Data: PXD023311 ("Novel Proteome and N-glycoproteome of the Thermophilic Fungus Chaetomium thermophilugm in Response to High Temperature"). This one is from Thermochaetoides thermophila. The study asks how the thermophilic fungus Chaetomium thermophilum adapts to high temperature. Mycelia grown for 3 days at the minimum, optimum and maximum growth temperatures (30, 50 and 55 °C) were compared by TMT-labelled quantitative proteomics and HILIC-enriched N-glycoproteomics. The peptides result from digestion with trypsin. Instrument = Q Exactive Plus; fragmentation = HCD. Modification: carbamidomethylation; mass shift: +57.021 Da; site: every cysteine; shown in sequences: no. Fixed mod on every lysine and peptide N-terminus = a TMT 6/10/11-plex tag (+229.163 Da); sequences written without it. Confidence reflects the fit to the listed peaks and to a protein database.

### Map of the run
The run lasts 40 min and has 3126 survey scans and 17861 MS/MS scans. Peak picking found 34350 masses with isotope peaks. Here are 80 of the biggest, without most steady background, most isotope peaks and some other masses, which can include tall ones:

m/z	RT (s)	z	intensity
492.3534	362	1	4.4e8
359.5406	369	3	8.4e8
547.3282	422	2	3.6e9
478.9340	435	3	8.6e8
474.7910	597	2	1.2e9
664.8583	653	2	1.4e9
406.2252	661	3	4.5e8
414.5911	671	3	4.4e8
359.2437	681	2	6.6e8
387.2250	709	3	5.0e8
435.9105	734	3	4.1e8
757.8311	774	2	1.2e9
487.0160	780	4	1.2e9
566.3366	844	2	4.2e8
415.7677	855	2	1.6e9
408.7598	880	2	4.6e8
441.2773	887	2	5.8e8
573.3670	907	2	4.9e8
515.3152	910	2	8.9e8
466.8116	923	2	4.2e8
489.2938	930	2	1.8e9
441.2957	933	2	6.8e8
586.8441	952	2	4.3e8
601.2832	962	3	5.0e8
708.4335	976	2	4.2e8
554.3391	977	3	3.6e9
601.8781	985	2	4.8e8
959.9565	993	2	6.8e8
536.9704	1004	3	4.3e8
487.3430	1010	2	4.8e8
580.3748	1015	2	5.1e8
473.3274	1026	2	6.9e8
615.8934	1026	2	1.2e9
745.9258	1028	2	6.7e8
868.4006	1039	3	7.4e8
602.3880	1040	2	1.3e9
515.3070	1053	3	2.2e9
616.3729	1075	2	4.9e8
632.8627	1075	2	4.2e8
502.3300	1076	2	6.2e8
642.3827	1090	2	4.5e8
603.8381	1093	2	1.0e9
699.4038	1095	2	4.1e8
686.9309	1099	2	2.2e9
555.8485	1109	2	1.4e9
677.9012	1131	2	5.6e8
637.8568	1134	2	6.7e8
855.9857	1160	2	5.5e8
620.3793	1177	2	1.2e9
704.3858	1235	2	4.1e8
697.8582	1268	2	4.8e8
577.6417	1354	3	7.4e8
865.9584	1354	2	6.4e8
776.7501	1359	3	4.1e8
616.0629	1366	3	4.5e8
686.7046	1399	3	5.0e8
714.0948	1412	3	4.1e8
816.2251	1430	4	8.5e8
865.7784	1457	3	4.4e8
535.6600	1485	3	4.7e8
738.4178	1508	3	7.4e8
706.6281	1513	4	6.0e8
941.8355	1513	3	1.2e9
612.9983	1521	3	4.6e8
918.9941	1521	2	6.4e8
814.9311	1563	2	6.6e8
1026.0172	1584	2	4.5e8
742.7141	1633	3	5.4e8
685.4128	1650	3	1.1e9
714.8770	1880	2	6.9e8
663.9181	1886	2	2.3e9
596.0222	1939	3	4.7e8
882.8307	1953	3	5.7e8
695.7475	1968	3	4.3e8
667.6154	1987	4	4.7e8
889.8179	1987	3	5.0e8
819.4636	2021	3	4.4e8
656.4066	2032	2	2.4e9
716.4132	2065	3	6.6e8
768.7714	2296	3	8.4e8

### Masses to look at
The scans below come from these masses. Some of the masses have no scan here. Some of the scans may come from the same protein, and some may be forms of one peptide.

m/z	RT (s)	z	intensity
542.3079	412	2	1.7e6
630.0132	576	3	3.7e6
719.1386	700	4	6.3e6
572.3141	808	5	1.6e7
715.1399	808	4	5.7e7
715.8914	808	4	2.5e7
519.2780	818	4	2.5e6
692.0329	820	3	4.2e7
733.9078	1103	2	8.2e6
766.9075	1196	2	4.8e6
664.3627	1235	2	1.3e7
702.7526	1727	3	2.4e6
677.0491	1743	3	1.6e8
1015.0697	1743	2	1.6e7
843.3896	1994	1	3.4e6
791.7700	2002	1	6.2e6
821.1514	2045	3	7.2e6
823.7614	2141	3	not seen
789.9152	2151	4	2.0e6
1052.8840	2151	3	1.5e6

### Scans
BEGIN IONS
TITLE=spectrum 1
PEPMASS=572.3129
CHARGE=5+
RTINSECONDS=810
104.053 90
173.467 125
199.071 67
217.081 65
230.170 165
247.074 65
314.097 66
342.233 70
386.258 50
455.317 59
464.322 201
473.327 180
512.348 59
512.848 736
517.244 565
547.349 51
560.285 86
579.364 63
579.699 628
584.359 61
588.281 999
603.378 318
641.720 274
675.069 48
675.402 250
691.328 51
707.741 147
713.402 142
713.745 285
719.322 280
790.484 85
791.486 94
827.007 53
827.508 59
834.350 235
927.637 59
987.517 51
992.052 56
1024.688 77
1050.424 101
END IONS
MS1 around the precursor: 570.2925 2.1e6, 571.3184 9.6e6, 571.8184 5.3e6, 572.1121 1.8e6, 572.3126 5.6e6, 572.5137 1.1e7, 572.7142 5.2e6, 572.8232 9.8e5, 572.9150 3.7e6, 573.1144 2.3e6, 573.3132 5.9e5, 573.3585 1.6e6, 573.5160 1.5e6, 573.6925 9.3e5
Fragment matches: 473.327 -> y2, 927.637 -> y4, 464.322 -> y4^2, 1024.688 -> y5, 512.848 -> y5^2, 342.233 -> y5^3, 547.349 -> y8^3, 579.699 -> y9^3, 603.378 -> y10^3, 641.720 -> y11^3, 675.402 -> y12^3, 713.745 -> y13^3, 517.244 -> b3, 588.281 -> b4, 719.322 -> b5, 834.350 -> b6, 1050.424 -> b8, 455.317 -> y2-H2O, 560.285 -> a4, 691.328 -> a5, 199.071 -> DT-H2O internal, 217.081 -> DT internal, 247.074 -> MD internal, 584.359 -> PKE internal, 713.402 -> PKEE internal, 104.053 -> imm. M, 230.170 -> tag ion
Likeliest peptide: DGDAMDTDAPKEEPPKPK
Certainty: 99%
From: Uncharacterized protein (CTHT_0029880, G0S8H3, Chaetomium thermophilum)

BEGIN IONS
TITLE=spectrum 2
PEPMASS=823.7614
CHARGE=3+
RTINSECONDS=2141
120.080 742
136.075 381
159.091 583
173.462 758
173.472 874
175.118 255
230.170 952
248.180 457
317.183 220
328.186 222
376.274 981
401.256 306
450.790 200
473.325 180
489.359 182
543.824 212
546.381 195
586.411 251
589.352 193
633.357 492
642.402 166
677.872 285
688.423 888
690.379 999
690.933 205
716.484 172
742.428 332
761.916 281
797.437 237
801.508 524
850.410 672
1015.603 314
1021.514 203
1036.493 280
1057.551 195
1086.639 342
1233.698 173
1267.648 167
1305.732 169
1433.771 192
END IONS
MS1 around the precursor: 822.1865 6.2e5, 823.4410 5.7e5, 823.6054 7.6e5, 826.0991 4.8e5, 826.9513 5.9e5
Fragment matches: 376.274 -> y1, 633.357 -> y3, 317.183 -> y3^2, 690.379 -> y4, 850.410 -> y5, 1036.493 -> y6, 589.352 -> b3, 688.423 -> b4, 801.508 -> b5, 1015.603 -> b7, 1086.639 -> b8, 1233.698 -> b9, 1433.771 -> b11, 328.186 -> IVD internal, 120.080 -> imm. F, 136.075 -> imm. Y, 159.091 -> imm. W, 230.170 -> tag ion
Likeliest peptide: YPVVIVDAFAEWCGPCK
Certainty: 99%
From: Thioredoxin (CTHT_0037020, G0S7P1, Chaetomium thermophilum)

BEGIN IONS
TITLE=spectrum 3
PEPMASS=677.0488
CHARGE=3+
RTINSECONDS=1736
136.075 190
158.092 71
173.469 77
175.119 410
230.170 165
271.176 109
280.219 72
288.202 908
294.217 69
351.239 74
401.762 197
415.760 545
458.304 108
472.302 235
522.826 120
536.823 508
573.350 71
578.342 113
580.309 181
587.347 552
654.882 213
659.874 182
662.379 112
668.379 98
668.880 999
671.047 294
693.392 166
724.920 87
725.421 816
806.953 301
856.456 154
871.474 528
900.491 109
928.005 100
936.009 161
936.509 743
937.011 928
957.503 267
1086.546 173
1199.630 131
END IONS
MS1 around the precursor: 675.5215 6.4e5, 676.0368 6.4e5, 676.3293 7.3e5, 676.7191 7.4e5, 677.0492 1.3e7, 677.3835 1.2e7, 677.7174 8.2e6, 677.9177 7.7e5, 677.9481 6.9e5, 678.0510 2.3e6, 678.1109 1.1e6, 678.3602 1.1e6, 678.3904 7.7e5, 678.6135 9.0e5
Fragment matches: 175.119 -> y1, 288.202 -> y2, 580.309 -> y4, 693.392 -> y5, 856.456 -> y6, 957.503 -> y7, 1086.546 -> y8, 1199.630 -> y9, 294.217 -> b1^2, 351.239 -> b2^2, 415.760 -> b3^2, 472.302 -> b4^2, 536.823 -> b5^2, 587.347 -> b6^2, 668.880 -> b7^2, 725.421 -> b8^2, 806.953 -> b9^2, 871.474 -> b10^2, 158.092 -> y1-NH3, 271.176 -> y2-NH3, 578.342 -> b6-H2O^2, 659.874 -> b7-H2O^2, 671.047 -> precursor-H2O^3, 136.075 -> imm. Y, 230.170 -> tag ion
Likeliest peptide: KNELETYIYELR
Certainty: 99%
From: Uncharacterized protein (CTHT_0029880, G0S8H3, Chaetomium thermophilum)

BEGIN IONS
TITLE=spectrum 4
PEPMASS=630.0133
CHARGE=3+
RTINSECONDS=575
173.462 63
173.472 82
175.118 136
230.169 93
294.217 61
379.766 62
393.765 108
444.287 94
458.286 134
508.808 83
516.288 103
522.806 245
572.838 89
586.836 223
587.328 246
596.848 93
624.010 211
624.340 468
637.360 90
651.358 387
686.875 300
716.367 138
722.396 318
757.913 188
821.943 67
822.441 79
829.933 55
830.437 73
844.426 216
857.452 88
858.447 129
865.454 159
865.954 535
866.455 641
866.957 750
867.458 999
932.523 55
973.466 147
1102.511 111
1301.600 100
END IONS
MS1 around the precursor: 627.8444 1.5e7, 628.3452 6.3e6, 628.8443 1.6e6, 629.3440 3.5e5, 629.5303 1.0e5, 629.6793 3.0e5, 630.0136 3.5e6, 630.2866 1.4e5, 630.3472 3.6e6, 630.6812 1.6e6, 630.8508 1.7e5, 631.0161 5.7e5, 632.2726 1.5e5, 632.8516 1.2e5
Fragment matches: 175.118 -> y1, 516.288 -> y5, 587.328 -> y6, 716.367 -> y7, 844.426 -> y8, 973.466 -> y9, 1102.511 -> y10, 1301.600 -> y12, 294.217 -> b1^2, 393.765 -> b3^2, 458.286 -> b4^2, 522.806 -> b5^2, 586.836 -> b6^2, 651.358 -> b7^2, 686.875 -> b8^2, 722.396 -> b9^2, 757.913 -> b10^2, 821.943 -> b11^2, 624.010 -> precursor-H2O^3, 624.340 -> precursor-NH3^3, 230.169 -> tag ion, 822.441 -> b11^2 iso1
Likeliest peptide: KAQEEQEAAAQAR
Certainty: 99%
From: Uncharacterized protein (CTHT_0052020, G0SDJ6, Chaetomium thermophilum)

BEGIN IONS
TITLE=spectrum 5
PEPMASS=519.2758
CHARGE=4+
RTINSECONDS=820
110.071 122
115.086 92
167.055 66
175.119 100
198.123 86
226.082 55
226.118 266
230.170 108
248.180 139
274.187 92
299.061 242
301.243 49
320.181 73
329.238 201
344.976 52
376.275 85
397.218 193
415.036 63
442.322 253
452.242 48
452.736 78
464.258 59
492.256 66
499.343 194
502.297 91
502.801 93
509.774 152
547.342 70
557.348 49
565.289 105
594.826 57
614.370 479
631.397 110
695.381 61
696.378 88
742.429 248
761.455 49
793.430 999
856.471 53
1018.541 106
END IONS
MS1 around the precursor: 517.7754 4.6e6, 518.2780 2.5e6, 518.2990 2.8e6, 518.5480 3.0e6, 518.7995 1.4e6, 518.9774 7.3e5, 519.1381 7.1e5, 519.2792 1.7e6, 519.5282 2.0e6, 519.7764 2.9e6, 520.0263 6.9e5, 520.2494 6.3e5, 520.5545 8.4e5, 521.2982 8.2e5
Fragment matches: 175.119 -> y1, 274.187 -> y2, 502.297 -> y4, 320.181 -> y5^2, 696.378 -> y6, 793.430 -> y7, 397.218 -> y7^2, 1018.541 -> y9, 509.774 -> y9^2, 329.238 -> b1, 442.322 -> b2, 499.343 -> b3, 614.370 -> b4, 742.429 -> b5, 856.471 -> b6, 452.242 -> y8-H2O^2, 452.736 -> y8-NH3^2, 565.289 -> y10-H2O^2, 301.243 -> a1, 198.123 -> PQ-CO internal, 226.118 -> PQ internal, 110.071 -> imm. H, 230.170 -> tag ion
Likeliest peptide: VIGDQNAEPQPGHVEVR
Certainty: 99%
From: Putative suppressor of profilin protein (CTHT_0036620, G0S7K3, Chaetomium thermophilum)

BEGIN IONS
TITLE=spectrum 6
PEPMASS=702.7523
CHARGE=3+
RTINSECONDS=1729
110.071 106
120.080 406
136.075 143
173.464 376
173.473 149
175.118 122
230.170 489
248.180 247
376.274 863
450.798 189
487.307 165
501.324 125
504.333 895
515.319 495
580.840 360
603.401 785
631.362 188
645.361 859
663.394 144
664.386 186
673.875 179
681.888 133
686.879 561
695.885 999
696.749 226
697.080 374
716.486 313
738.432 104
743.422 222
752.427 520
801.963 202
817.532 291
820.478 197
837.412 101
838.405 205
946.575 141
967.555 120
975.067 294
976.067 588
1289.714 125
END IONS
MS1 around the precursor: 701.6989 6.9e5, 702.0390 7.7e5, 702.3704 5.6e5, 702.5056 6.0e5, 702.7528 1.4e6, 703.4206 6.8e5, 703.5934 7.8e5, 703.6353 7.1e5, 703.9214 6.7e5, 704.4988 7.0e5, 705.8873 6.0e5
Fragment matches: 376.274 -> y1, 504.333 -> y2, 603.401 -> y3, 716.486 -> y4, 817.532 -> y5, 946.575 -> y6, 450.798 -> b4^2, 515.319 -> b5^2, 580.840 -> b6^2, 1289.714 -> b7, 645.361 -> b7^2, 695.885 -> b8^2, 752.427 -> b9^2, 801.963 -> b10^2, 487.307 -> y2-NH3, 686.879 -> b8-H2O^2, 743.422 -> b9-H2O^2, 696.749 -> precursor-H2O^3, 697.080 -> precursor-NH3^3, 230.170 -> tag ion
Likeliest peptide: KLAEEMETLVQK
Certainty: 99%
From: Filamentation protein (CTHT_0025140, G0S5Q9, Chaetomium thermophilum)

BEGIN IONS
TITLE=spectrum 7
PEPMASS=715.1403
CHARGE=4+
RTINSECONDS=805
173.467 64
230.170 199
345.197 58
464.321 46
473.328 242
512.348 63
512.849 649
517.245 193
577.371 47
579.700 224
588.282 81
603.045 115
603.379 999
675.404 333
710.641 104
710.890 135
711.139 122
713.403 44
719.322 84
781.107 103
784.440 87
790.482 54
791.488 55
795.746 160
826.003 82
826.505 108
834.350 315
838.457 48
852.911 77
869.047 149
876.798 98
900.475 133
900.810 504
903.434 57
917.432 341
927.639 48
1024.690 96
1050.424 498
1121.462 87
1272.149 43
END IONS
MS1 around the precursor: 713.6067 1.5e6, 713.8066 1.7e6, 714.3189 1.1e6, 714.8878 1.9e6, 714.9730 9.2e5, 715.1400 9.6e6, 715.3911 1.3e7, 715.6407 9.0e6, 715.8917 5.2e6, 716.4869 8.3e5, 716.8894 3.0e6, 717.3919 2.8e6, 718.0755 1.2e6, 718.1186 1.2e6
Same neutral mass as scan 1, at another charge and at about the same time. Shared peaks include that scan's y2, y4, y4^2, y5, y5^2, y9^3, y10^3 and y12^3.
Fragment matches: 473.328 -> y2, 927.639 -> y4, 464.321 -> y4^2, 1024.690 -> y5, 512.849 -> y5^2, 577.371 -> y6^2, 869.047 -> y9^2, 579.700 -> y9^3, 603.379 -> y10^3, 675.404 -> y12^3, 781.107 -> y15^3, 838.457 -> y17^3, 345.197 -> b1, 517.245 -> b3, 588.282 -> b4, 719.322 -> b5, 834.350 -> b6, 1050.424 -> b8, 1121.462 -> b9, 852.911 -> b12^2, 917.432 -> b13^2, 795.746 -> b16^3, 710.641 -> precursor-H2O^4, 710.890 -> precursor-NH3^4, 713.403 -> PKEE internal, 230.170 -> tag ion, 711.139 -> precursor-NH3^4 iso1
Likeliest peptide: DGDAMDTDAPKEEPPKPK
Certainty: 99%
From: Uncharacterized protein (CTHT_0029880, G0S8H3, Chaetomium thermophilum)

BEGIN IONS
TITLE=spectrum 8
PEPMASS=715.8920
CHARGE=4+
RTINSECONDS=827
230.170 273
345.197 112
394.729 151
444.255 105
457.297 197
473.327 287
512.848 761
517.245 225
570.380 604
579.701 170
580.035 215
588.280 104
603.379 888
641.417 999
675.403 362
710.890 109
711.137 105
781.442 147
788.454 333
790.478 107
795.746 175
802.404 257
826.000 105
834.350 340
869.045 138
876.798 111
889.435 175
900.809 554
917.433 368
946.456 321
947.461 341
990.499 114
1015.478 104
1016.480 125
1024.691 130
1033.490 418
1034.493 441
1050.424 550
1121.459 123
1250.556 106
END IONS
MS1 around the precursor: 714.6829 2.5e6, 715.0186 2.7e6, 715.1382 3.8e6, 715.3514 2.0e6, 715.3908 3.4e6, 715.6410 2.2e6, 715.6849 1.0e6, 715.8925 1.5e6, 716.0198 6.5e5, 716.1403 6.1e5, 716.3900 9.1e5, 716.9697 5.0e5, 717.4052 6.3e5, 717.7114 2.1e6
Fragment matches: 473.327 -> y2, 1024.691 -> y5, 512.848 -> y5^2, 869.045 -> y9^2, 579.701 -> y9^3, 603.379 -> y10^3, 675.403 -> y12^3, 345.197 -> b1, 517.245 -> b3, 588.280 -> b4, 834.350 -> b6, 1050.424 -> b8, 1121.459 -> b9, 917.433 -> b13^2, 795.746 -> b16^3, 710.890 -> precursor-NH3^4, 230.170 -> tag ion, 580.035 -> y9^3 iso1, 711.137 -> precursor-NH3^4 iso1
Likeliest peptide: DGDAMDTDAPKEEPPKPK at M+3
Certainty: 90%
From: Uncharacterized protein (CTHT_0029880, G0S8H3, Chaetomium thermophilum)

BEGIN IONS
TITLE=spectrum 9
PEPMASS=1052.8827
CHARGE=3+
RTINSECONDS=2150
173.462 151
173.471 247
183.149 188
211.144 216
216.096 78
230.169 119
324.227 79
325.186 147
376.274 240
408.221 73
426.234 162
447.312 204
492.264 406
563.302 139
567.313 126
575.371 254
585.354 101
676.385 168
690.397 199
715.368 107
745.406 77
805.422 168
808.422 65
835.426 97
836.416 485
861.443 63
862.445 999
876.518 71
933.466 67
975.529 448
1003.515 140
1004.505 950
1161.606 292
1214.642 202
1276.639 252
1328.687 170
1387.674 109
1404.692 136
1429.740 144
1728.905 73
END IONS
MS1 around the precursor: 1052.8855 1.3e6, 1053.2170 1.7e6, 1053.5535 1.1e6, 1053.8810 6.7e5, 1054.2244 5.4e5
Fragment matches: 376.274 -> y1, 447.312 -> y2, 575.371 -> y3, 690.397 -> y4, 805.422 -> y5, 862.445 -> y6, 975.529 -> y7, 1161.606 -> y8, 1276.639 -> y9, 1404.692 -> y10, 492.264 -> b2, 563.302 -> b3, 676.385 -> b4, 836.416 -> b5, 933.466 -> b6, 1004.505 -> b7, 1214.642 -> b9, 1328.687 -> b10, 1429.740 -> b11, 1387.674 -> y10-NH3, 808.422 -> a5, 183.149 -> PL-CO internal, 211.144 -> PL internal, 216.096 -> NT internal, 324.227 -> PLL internal, 325.186 -> PLN internal, 426.234 -> PLNT internal, 567.313 -> PLLQD internal, 230.169 -> tag ion
Likeliest peptide: FN[Deamidated]ALCPAPLNTPLLQDWLGDDQAK
Certainty: 98%
From: Putative short-chain protein (CTHT_0010790, G0S0P8, Chaetomium thermophilum)

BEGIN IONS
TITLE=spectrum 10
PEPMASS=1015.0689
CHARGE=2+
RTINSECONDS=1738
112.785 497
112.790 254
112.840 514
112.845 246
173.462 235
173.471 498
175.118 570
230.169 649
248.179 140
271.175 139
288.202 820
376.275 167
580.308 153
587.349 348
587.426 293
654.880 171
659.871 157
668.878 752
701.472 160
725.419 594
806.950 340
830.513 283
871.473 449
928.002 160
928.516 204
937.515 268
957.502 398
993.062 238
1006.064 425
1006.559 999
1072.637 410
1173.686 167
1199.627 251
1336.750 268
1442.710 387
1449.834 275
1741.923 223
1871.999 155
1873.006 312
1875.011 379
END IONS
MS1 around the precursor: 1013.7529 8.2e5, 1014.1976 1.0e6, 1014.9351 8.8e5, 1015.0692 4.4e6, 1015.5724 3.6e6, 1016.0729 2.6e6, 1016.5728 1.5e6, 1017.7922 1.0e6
The same neutral mass as scan 3, at another charge and at about the same time. Shared peaks include that scan's b8^2, b9^2, b10^2, y1, y2, y4, y7 and y9.
Fragment matches: 175.118 -> y1, 288.202 -> y2, 580.308 -> y4, 957.502 -> y7, 1199.627 -> y9, 1442.710 -> y11, 587.426 -> b1, 701.472 -> b2, 830.513 -> b3, 1072.637 -> b5, 1173.686 -> b6, 587.349 -> b6^2, 1336.750 -> b7, 668.878 -> b7^2, 1449.834 -> b8, 725.419 -> b8^2, 806.950 -> b9^2, 1741.923 -> b10, 871.473 -> b10^2, 271.175 -> y2-NH3, 659.871 -> b7-H2O^2, 1006.064 -> precursor-H2O^2, 1006.559 -> precursor-NH3^2, 230.169 -> tag ion
Likeliest peptide: KNELETYIYELR
Certainty: 99%
From: Uncharacterized protein (CTHT_0029880, G0S8H3, Chaetomium thermophilum)

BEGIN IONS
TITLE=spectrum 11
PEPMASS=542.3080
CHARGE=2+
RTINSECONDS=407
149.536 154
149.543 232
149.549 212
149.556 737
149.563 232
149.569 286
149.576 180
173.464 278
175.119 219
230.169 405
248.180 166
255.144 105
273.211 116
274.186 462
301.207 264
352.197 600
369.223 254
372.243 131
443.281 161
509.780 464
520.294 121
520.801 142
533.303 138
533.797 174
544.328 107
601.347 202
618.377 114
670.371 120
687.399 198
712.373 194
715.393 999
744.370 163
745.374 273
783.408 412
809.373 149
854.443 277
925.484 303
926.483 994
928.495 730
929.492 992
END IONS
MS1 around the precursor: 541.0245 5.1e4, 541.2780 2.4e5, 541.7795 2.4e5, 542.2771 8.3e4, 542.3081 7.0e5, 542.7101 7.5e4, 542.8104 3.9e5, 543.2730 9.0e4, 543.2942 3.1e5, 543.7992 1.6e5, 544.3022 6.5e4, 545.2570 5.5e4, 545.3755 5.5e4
Fragment matches: 175.119 -> y1, 369.223 -> y3, 712.373 -> y7, 783.408 -> y8, 301.207 -> b1, 372.243 -> b2, 443.281 -> b3, 544.328 -> b4, 601.347 -> b5, 715.393 -> b6, 255.144 -> y2-NH3, 352.197 -> y3-NH3, 273.211 -> a1, 687.399 -> a6, 533.303 -> precursor-H2O^2, 533.797 -> precursor-NH3^2, 230.169 -> tag ion
Likeliest peptide: AAATGNPPR
Certainty: 99%
From: Zinc finger domain-containing protein (CTHT_0018200, G0S2R6, Chaetomium thermophilum)

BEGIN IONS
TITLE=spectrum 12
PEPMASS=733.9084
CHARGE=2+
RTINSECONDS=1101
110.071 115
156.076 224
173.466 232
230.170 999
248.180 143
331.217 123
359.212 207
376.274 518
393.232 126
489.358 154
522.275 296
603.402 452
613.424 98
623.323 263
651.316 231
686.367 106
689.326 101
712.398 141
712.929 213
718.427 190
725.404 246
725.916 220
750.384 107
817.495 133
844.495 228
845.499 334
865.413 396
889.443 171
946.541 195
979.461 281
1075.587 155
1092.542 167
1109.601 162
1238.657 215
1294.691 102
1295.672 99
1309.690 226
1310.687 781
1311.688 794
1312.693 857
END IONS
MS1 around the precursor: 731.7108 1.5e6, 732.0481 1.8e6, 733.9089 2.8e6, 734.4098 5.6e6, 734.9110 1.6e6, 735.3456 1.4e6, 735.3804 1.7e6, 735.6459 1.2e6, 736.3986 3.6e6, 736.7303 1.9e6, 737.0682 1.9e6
Fragment matches: 376.274 -> y1, 489.358 -> y2, 844.495 -> y5, 393.232 -> b1, 522.275 -> b2, 623.323 -> b3, 230.170 -> tag ion
Likeliest peptide: YETPEELK
Certainty: 99%
From: Zinc finger domain-containing protein (CTHT_0018200, G0S2R6, Chaetomium thermophilum)

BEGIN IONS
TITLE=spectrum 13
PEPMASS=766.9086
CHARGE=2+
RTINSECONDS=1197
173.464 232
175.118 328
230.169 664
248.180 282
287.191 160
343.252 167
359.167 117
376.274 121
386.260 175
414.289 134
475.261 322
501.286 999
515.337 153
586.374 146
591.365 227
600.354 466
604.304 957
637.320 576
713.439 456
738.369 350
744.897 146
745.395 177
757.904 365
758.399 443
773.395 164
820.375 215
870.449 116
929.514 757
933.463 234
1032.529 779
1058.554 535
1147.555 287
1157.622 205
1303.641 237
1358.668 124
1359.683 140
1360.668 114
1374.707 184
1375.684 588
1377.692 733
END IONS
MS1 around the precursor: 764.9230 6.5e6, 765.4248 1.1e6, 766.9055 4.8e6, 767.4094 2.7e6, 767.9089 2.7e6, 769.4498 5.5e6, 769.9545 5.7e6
Fragment matches: 175.118 -> y1, 475.261 -> y4, 604.304 -> y5, 820.375 -> y7, 933.463 -> y8, 1032.529 -> y9, 1147.555 -> y10, 287.191 -> b1, 386.260 -> b2, 501.286 -> b3, 600.354 -> b4, 713.439 -> b5, 929.514 -> b7, 1058.554 -> b8, 1157.622 -> b9, 359.167 -> y3-NH3, 757.904 -> precursor-H2O^2, 758.399 -> precursor-NH3^2, 230.169 -> tag ion
Likeliest peptide: GVDVITN[Deamidated]EVSNR
Certainty: 99%
From: Uncharacterized protein (CTHT_0029880, G0S8H3, Chaetomium thermophilum)

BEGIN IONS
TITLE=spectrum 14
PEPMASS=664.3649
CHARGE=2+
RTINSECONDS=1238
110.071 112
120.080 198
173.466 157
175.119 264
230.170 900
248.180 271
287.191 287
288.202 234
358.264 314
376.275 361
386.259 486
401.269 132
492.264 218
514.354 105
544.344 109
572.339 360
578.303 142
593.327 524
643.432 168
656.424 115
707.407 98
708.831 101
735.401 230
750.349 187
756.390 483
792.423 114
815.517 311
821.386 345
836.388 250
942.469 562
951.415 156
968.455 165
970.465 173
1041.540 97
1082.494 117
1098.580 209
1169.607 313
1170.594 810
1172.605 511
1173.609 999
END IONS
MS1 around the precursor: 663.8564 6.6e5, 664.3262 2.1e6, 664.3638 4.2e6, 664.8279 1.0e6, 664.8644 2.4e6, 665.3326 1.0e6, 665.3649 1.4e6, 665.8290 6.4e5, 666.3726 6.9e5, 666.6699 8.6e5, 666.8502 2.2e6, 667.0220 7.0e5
Fragment matches: 376.275 -> y1, 593.327 -> y3, 756.390 -> y4, 942.469 -> y5, 1041.540 -> y6, 287.191 -> b1, 386.259 -> b2, 572.339 -> b3, 735.401 -> b4, 792.423 -> b5, 358.264 -> a2, 544.344 -> a3, 707.407 -> a4, 230.170 -> tag ion
Likeliest peptide: GVWYGCK
Certainty: 99%
From: Putative short-chain protein (CTHT_0010790, G0S0P8, Chaetomium thermophilum)

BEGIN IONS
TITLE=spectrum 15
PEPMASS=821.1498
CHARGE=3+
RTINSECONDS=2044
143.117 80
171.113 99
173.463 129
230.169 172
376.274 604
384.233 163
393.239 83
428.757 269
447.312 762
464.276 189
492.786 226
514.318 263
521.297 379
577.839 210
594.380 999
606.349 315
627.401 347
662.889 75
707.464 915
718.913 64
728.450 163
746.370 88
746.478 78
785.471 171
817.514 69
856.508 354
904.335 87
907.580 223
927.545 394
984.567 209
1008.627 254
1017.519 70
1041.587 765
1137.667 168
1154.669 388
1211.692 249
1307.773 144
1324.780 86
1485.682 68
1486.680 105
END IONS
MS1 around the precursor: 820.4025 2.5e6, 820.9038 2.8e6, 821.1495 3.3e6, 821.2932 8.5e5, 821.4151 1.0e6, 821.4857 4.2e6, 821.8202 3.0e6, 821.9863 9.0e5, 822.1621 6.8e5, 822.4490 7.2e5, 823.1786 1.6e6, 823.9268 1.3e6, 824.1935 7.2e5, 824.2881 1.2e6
Fragment matches: 376.274 -> y1, 447.312 -> y2, 594.380 -> y3, 707.464 -> y4, 907.580 -> y6, 1008.627 -> y7, 1137.667 -> y8, 1307.773 -> y10, 514.318 -> b3, 627.401 -> b4, 728.450 -> b5, 785.471 -> b6, 856.508 -> b7, 927.545 -> b8, 984.567 -> b9, 1041.587 -> b10, 1154.669 -> b11, 1211.692 -> b12, 1324.780 -> b13, 143.117 -> AV-CO internal, 171.113 -> AV internal, 230.169 -> tag ion
Likeliest peptide: NAVITGAAGGIGLETSILFAK
Certainty: 99%
From: Putative short-chain protein (CTHT_0010790, G0S0P8, Chaetomium thermophilum)

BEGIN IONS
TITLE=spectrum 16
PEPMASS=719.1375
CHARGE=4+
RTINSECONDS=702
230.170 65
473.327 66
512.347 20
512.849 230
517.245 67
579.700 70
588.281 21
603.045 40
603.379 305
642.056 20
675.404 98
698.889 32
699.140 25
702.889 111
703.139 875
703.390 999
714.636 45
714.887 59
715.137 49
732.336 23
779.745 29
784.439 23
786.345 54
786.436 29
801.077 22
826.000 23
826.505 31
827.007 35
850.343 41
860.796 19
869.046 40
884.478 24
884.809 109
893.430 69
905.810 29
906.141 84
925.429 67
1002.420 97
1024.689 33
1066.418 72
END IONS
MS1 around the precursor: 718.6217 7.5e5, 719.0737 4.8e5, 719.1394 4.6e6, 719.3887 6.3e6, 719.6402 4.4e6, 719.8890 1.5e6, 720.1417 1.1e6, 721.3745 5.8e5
Relative to scan 7, the neutral mass is about 15.99 Da heavier. Shared peaks include scan 7's b4, y2, y5, y5^2, y9^2, y9^3, y10^3 and y12^3. Shifted by that mass, divided by the ion's charge: that scan's b6 to 850.343, b8 to 1066.418, b13^2 to 925.429, b16^3 to 801.077, y15^3 to 786.436.
Fragment matches: 473.327 -> y2, 1024.689 -> y5, 512.849 -> y5^2, 869.046 -> y9^2, 579.700 -> y9^3, 603.379 -> y10^3, 675.404 -> y12^3, 786.436 -> y15^3, 517.245 -> b3, 588.281 -> b4, 850.343 -> b6, 1066.418 -> b8, 925.429 -> b13^2, 801.077 -> b16^3, 786.345 -> b6-CH4SO, 1002.420 -> b8-CH4SO, 703.139 -> precursor-CH4SO^4, 714.636 -> precursor-H2O^4, 714.887 -> precursor-NH3^4, 230.170 -> tag ion, 703.390 -> precursor-CH4SO^4 iso1, 715.137 -> precursor-NH3^4 iso1
Likeliest peptide: DGDAM[Oxidation]DTDAPKEEPPKPK
Certainty: 90%
From: Uncharacterized protein (CTHT_0029880, G0S8H3, Chaetomium thermophilum)

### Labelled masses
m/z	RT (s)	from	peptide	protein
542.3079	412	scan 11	AAATGNPPR	Zinc finger domain-containing protein (G0S2R6)
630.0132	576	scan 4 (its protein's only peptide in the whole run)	KAQEEQEAAAQAR	Uncharacterized protein (G0SDJ6) (rests on one peptide)
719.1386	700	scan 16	DGDAM[Oxidation]DTDAPKEEPPKPK	Uncharacterized protein (G0S8H3)
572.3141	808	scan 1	DGDAMDTDAPKEEPPKPK	Uncharacterized protein (G0S8H3)
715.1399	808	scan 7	DGDAMDTDAPKEEPPKPK	Uncharacterized protein (G0S8H3)
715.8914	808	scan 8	DGDAMDTDAPKEEPPKPK at M+3	Uncharacterized protein (G0S8H3)
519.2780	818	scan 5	VIGDQNAEPQPGHVEVR	Putative suppressor of profilin protein (G0S7K3)
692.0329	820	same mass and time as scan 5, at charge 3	VIGDQNAEPQPGHVEVR	Putative suppressor of profilin protein (G0S7K3)
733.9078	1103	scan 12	YETPEELK	Zinc finger domain-containing protein (G0S2R6)
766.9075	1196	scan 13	GVDVITN[Deamidated]EVSNR	Uncharacterized protein (G0S8H3)
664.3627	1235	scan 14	GVWYGCK	Putative short-chain protein (G0S0P8)
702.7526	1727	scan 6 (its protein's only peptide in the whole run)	KLAEEMETLVQK	Filamentation protein (G0S5Q9) (rests on one peptide)
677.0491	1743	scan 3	KNELETYIYELR	Uncharacterized protein (G0S8H3)
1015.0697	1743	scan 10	KNELETYIYELR	Uncharacterized protein (G0S8H3)
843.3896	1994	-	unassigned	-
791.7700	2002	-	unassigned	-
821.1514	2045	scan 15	NAVITGAAGGIGLETSILFAK	Putative short-chain protein (G0S0P8)
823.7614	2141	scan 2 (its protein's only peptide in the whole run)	YPVVIVDAFAEWCGPCK	Thioredoxin (G0S7P1) (rests on one peptide)
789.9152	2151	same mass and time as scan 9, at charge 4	FN[Deamidated]ALCPAPLNTPLLQDWLGDDQAK	Putative short-chain protein (G0S0P8)
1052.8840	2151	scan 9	FN[Deamidated]ALCPAPLNTPLLQDWLGDDQAK	Putative short-chain protein (G0S0P8)

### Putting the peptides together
- Scans 1, 3, 7, 8, 10, 13 and 16: 3 peptides of Uncharacterized protein (CTHT_0029880, G0S8H3, Chaetomium thermophilum). These scans cover residues 22-33, 530-547 and 598-609 of its 757 residues.
- Scans 9, 14 and 15: 3 peptides of Putative short-chain protein (CTHT_0010790, G0S0P8, Chaetomium thermophilum). These scans cover residues 12-32, 125-131 and 191-214 of its 285 residues.
- Scans 11 and 12: 2 peptides of Zinc finger domain-containing protein (CTHT_0018200, G0S2R6, Chaetomium thermophilum). These scans cover residues 117-125 and 138-145 of its 344 residues.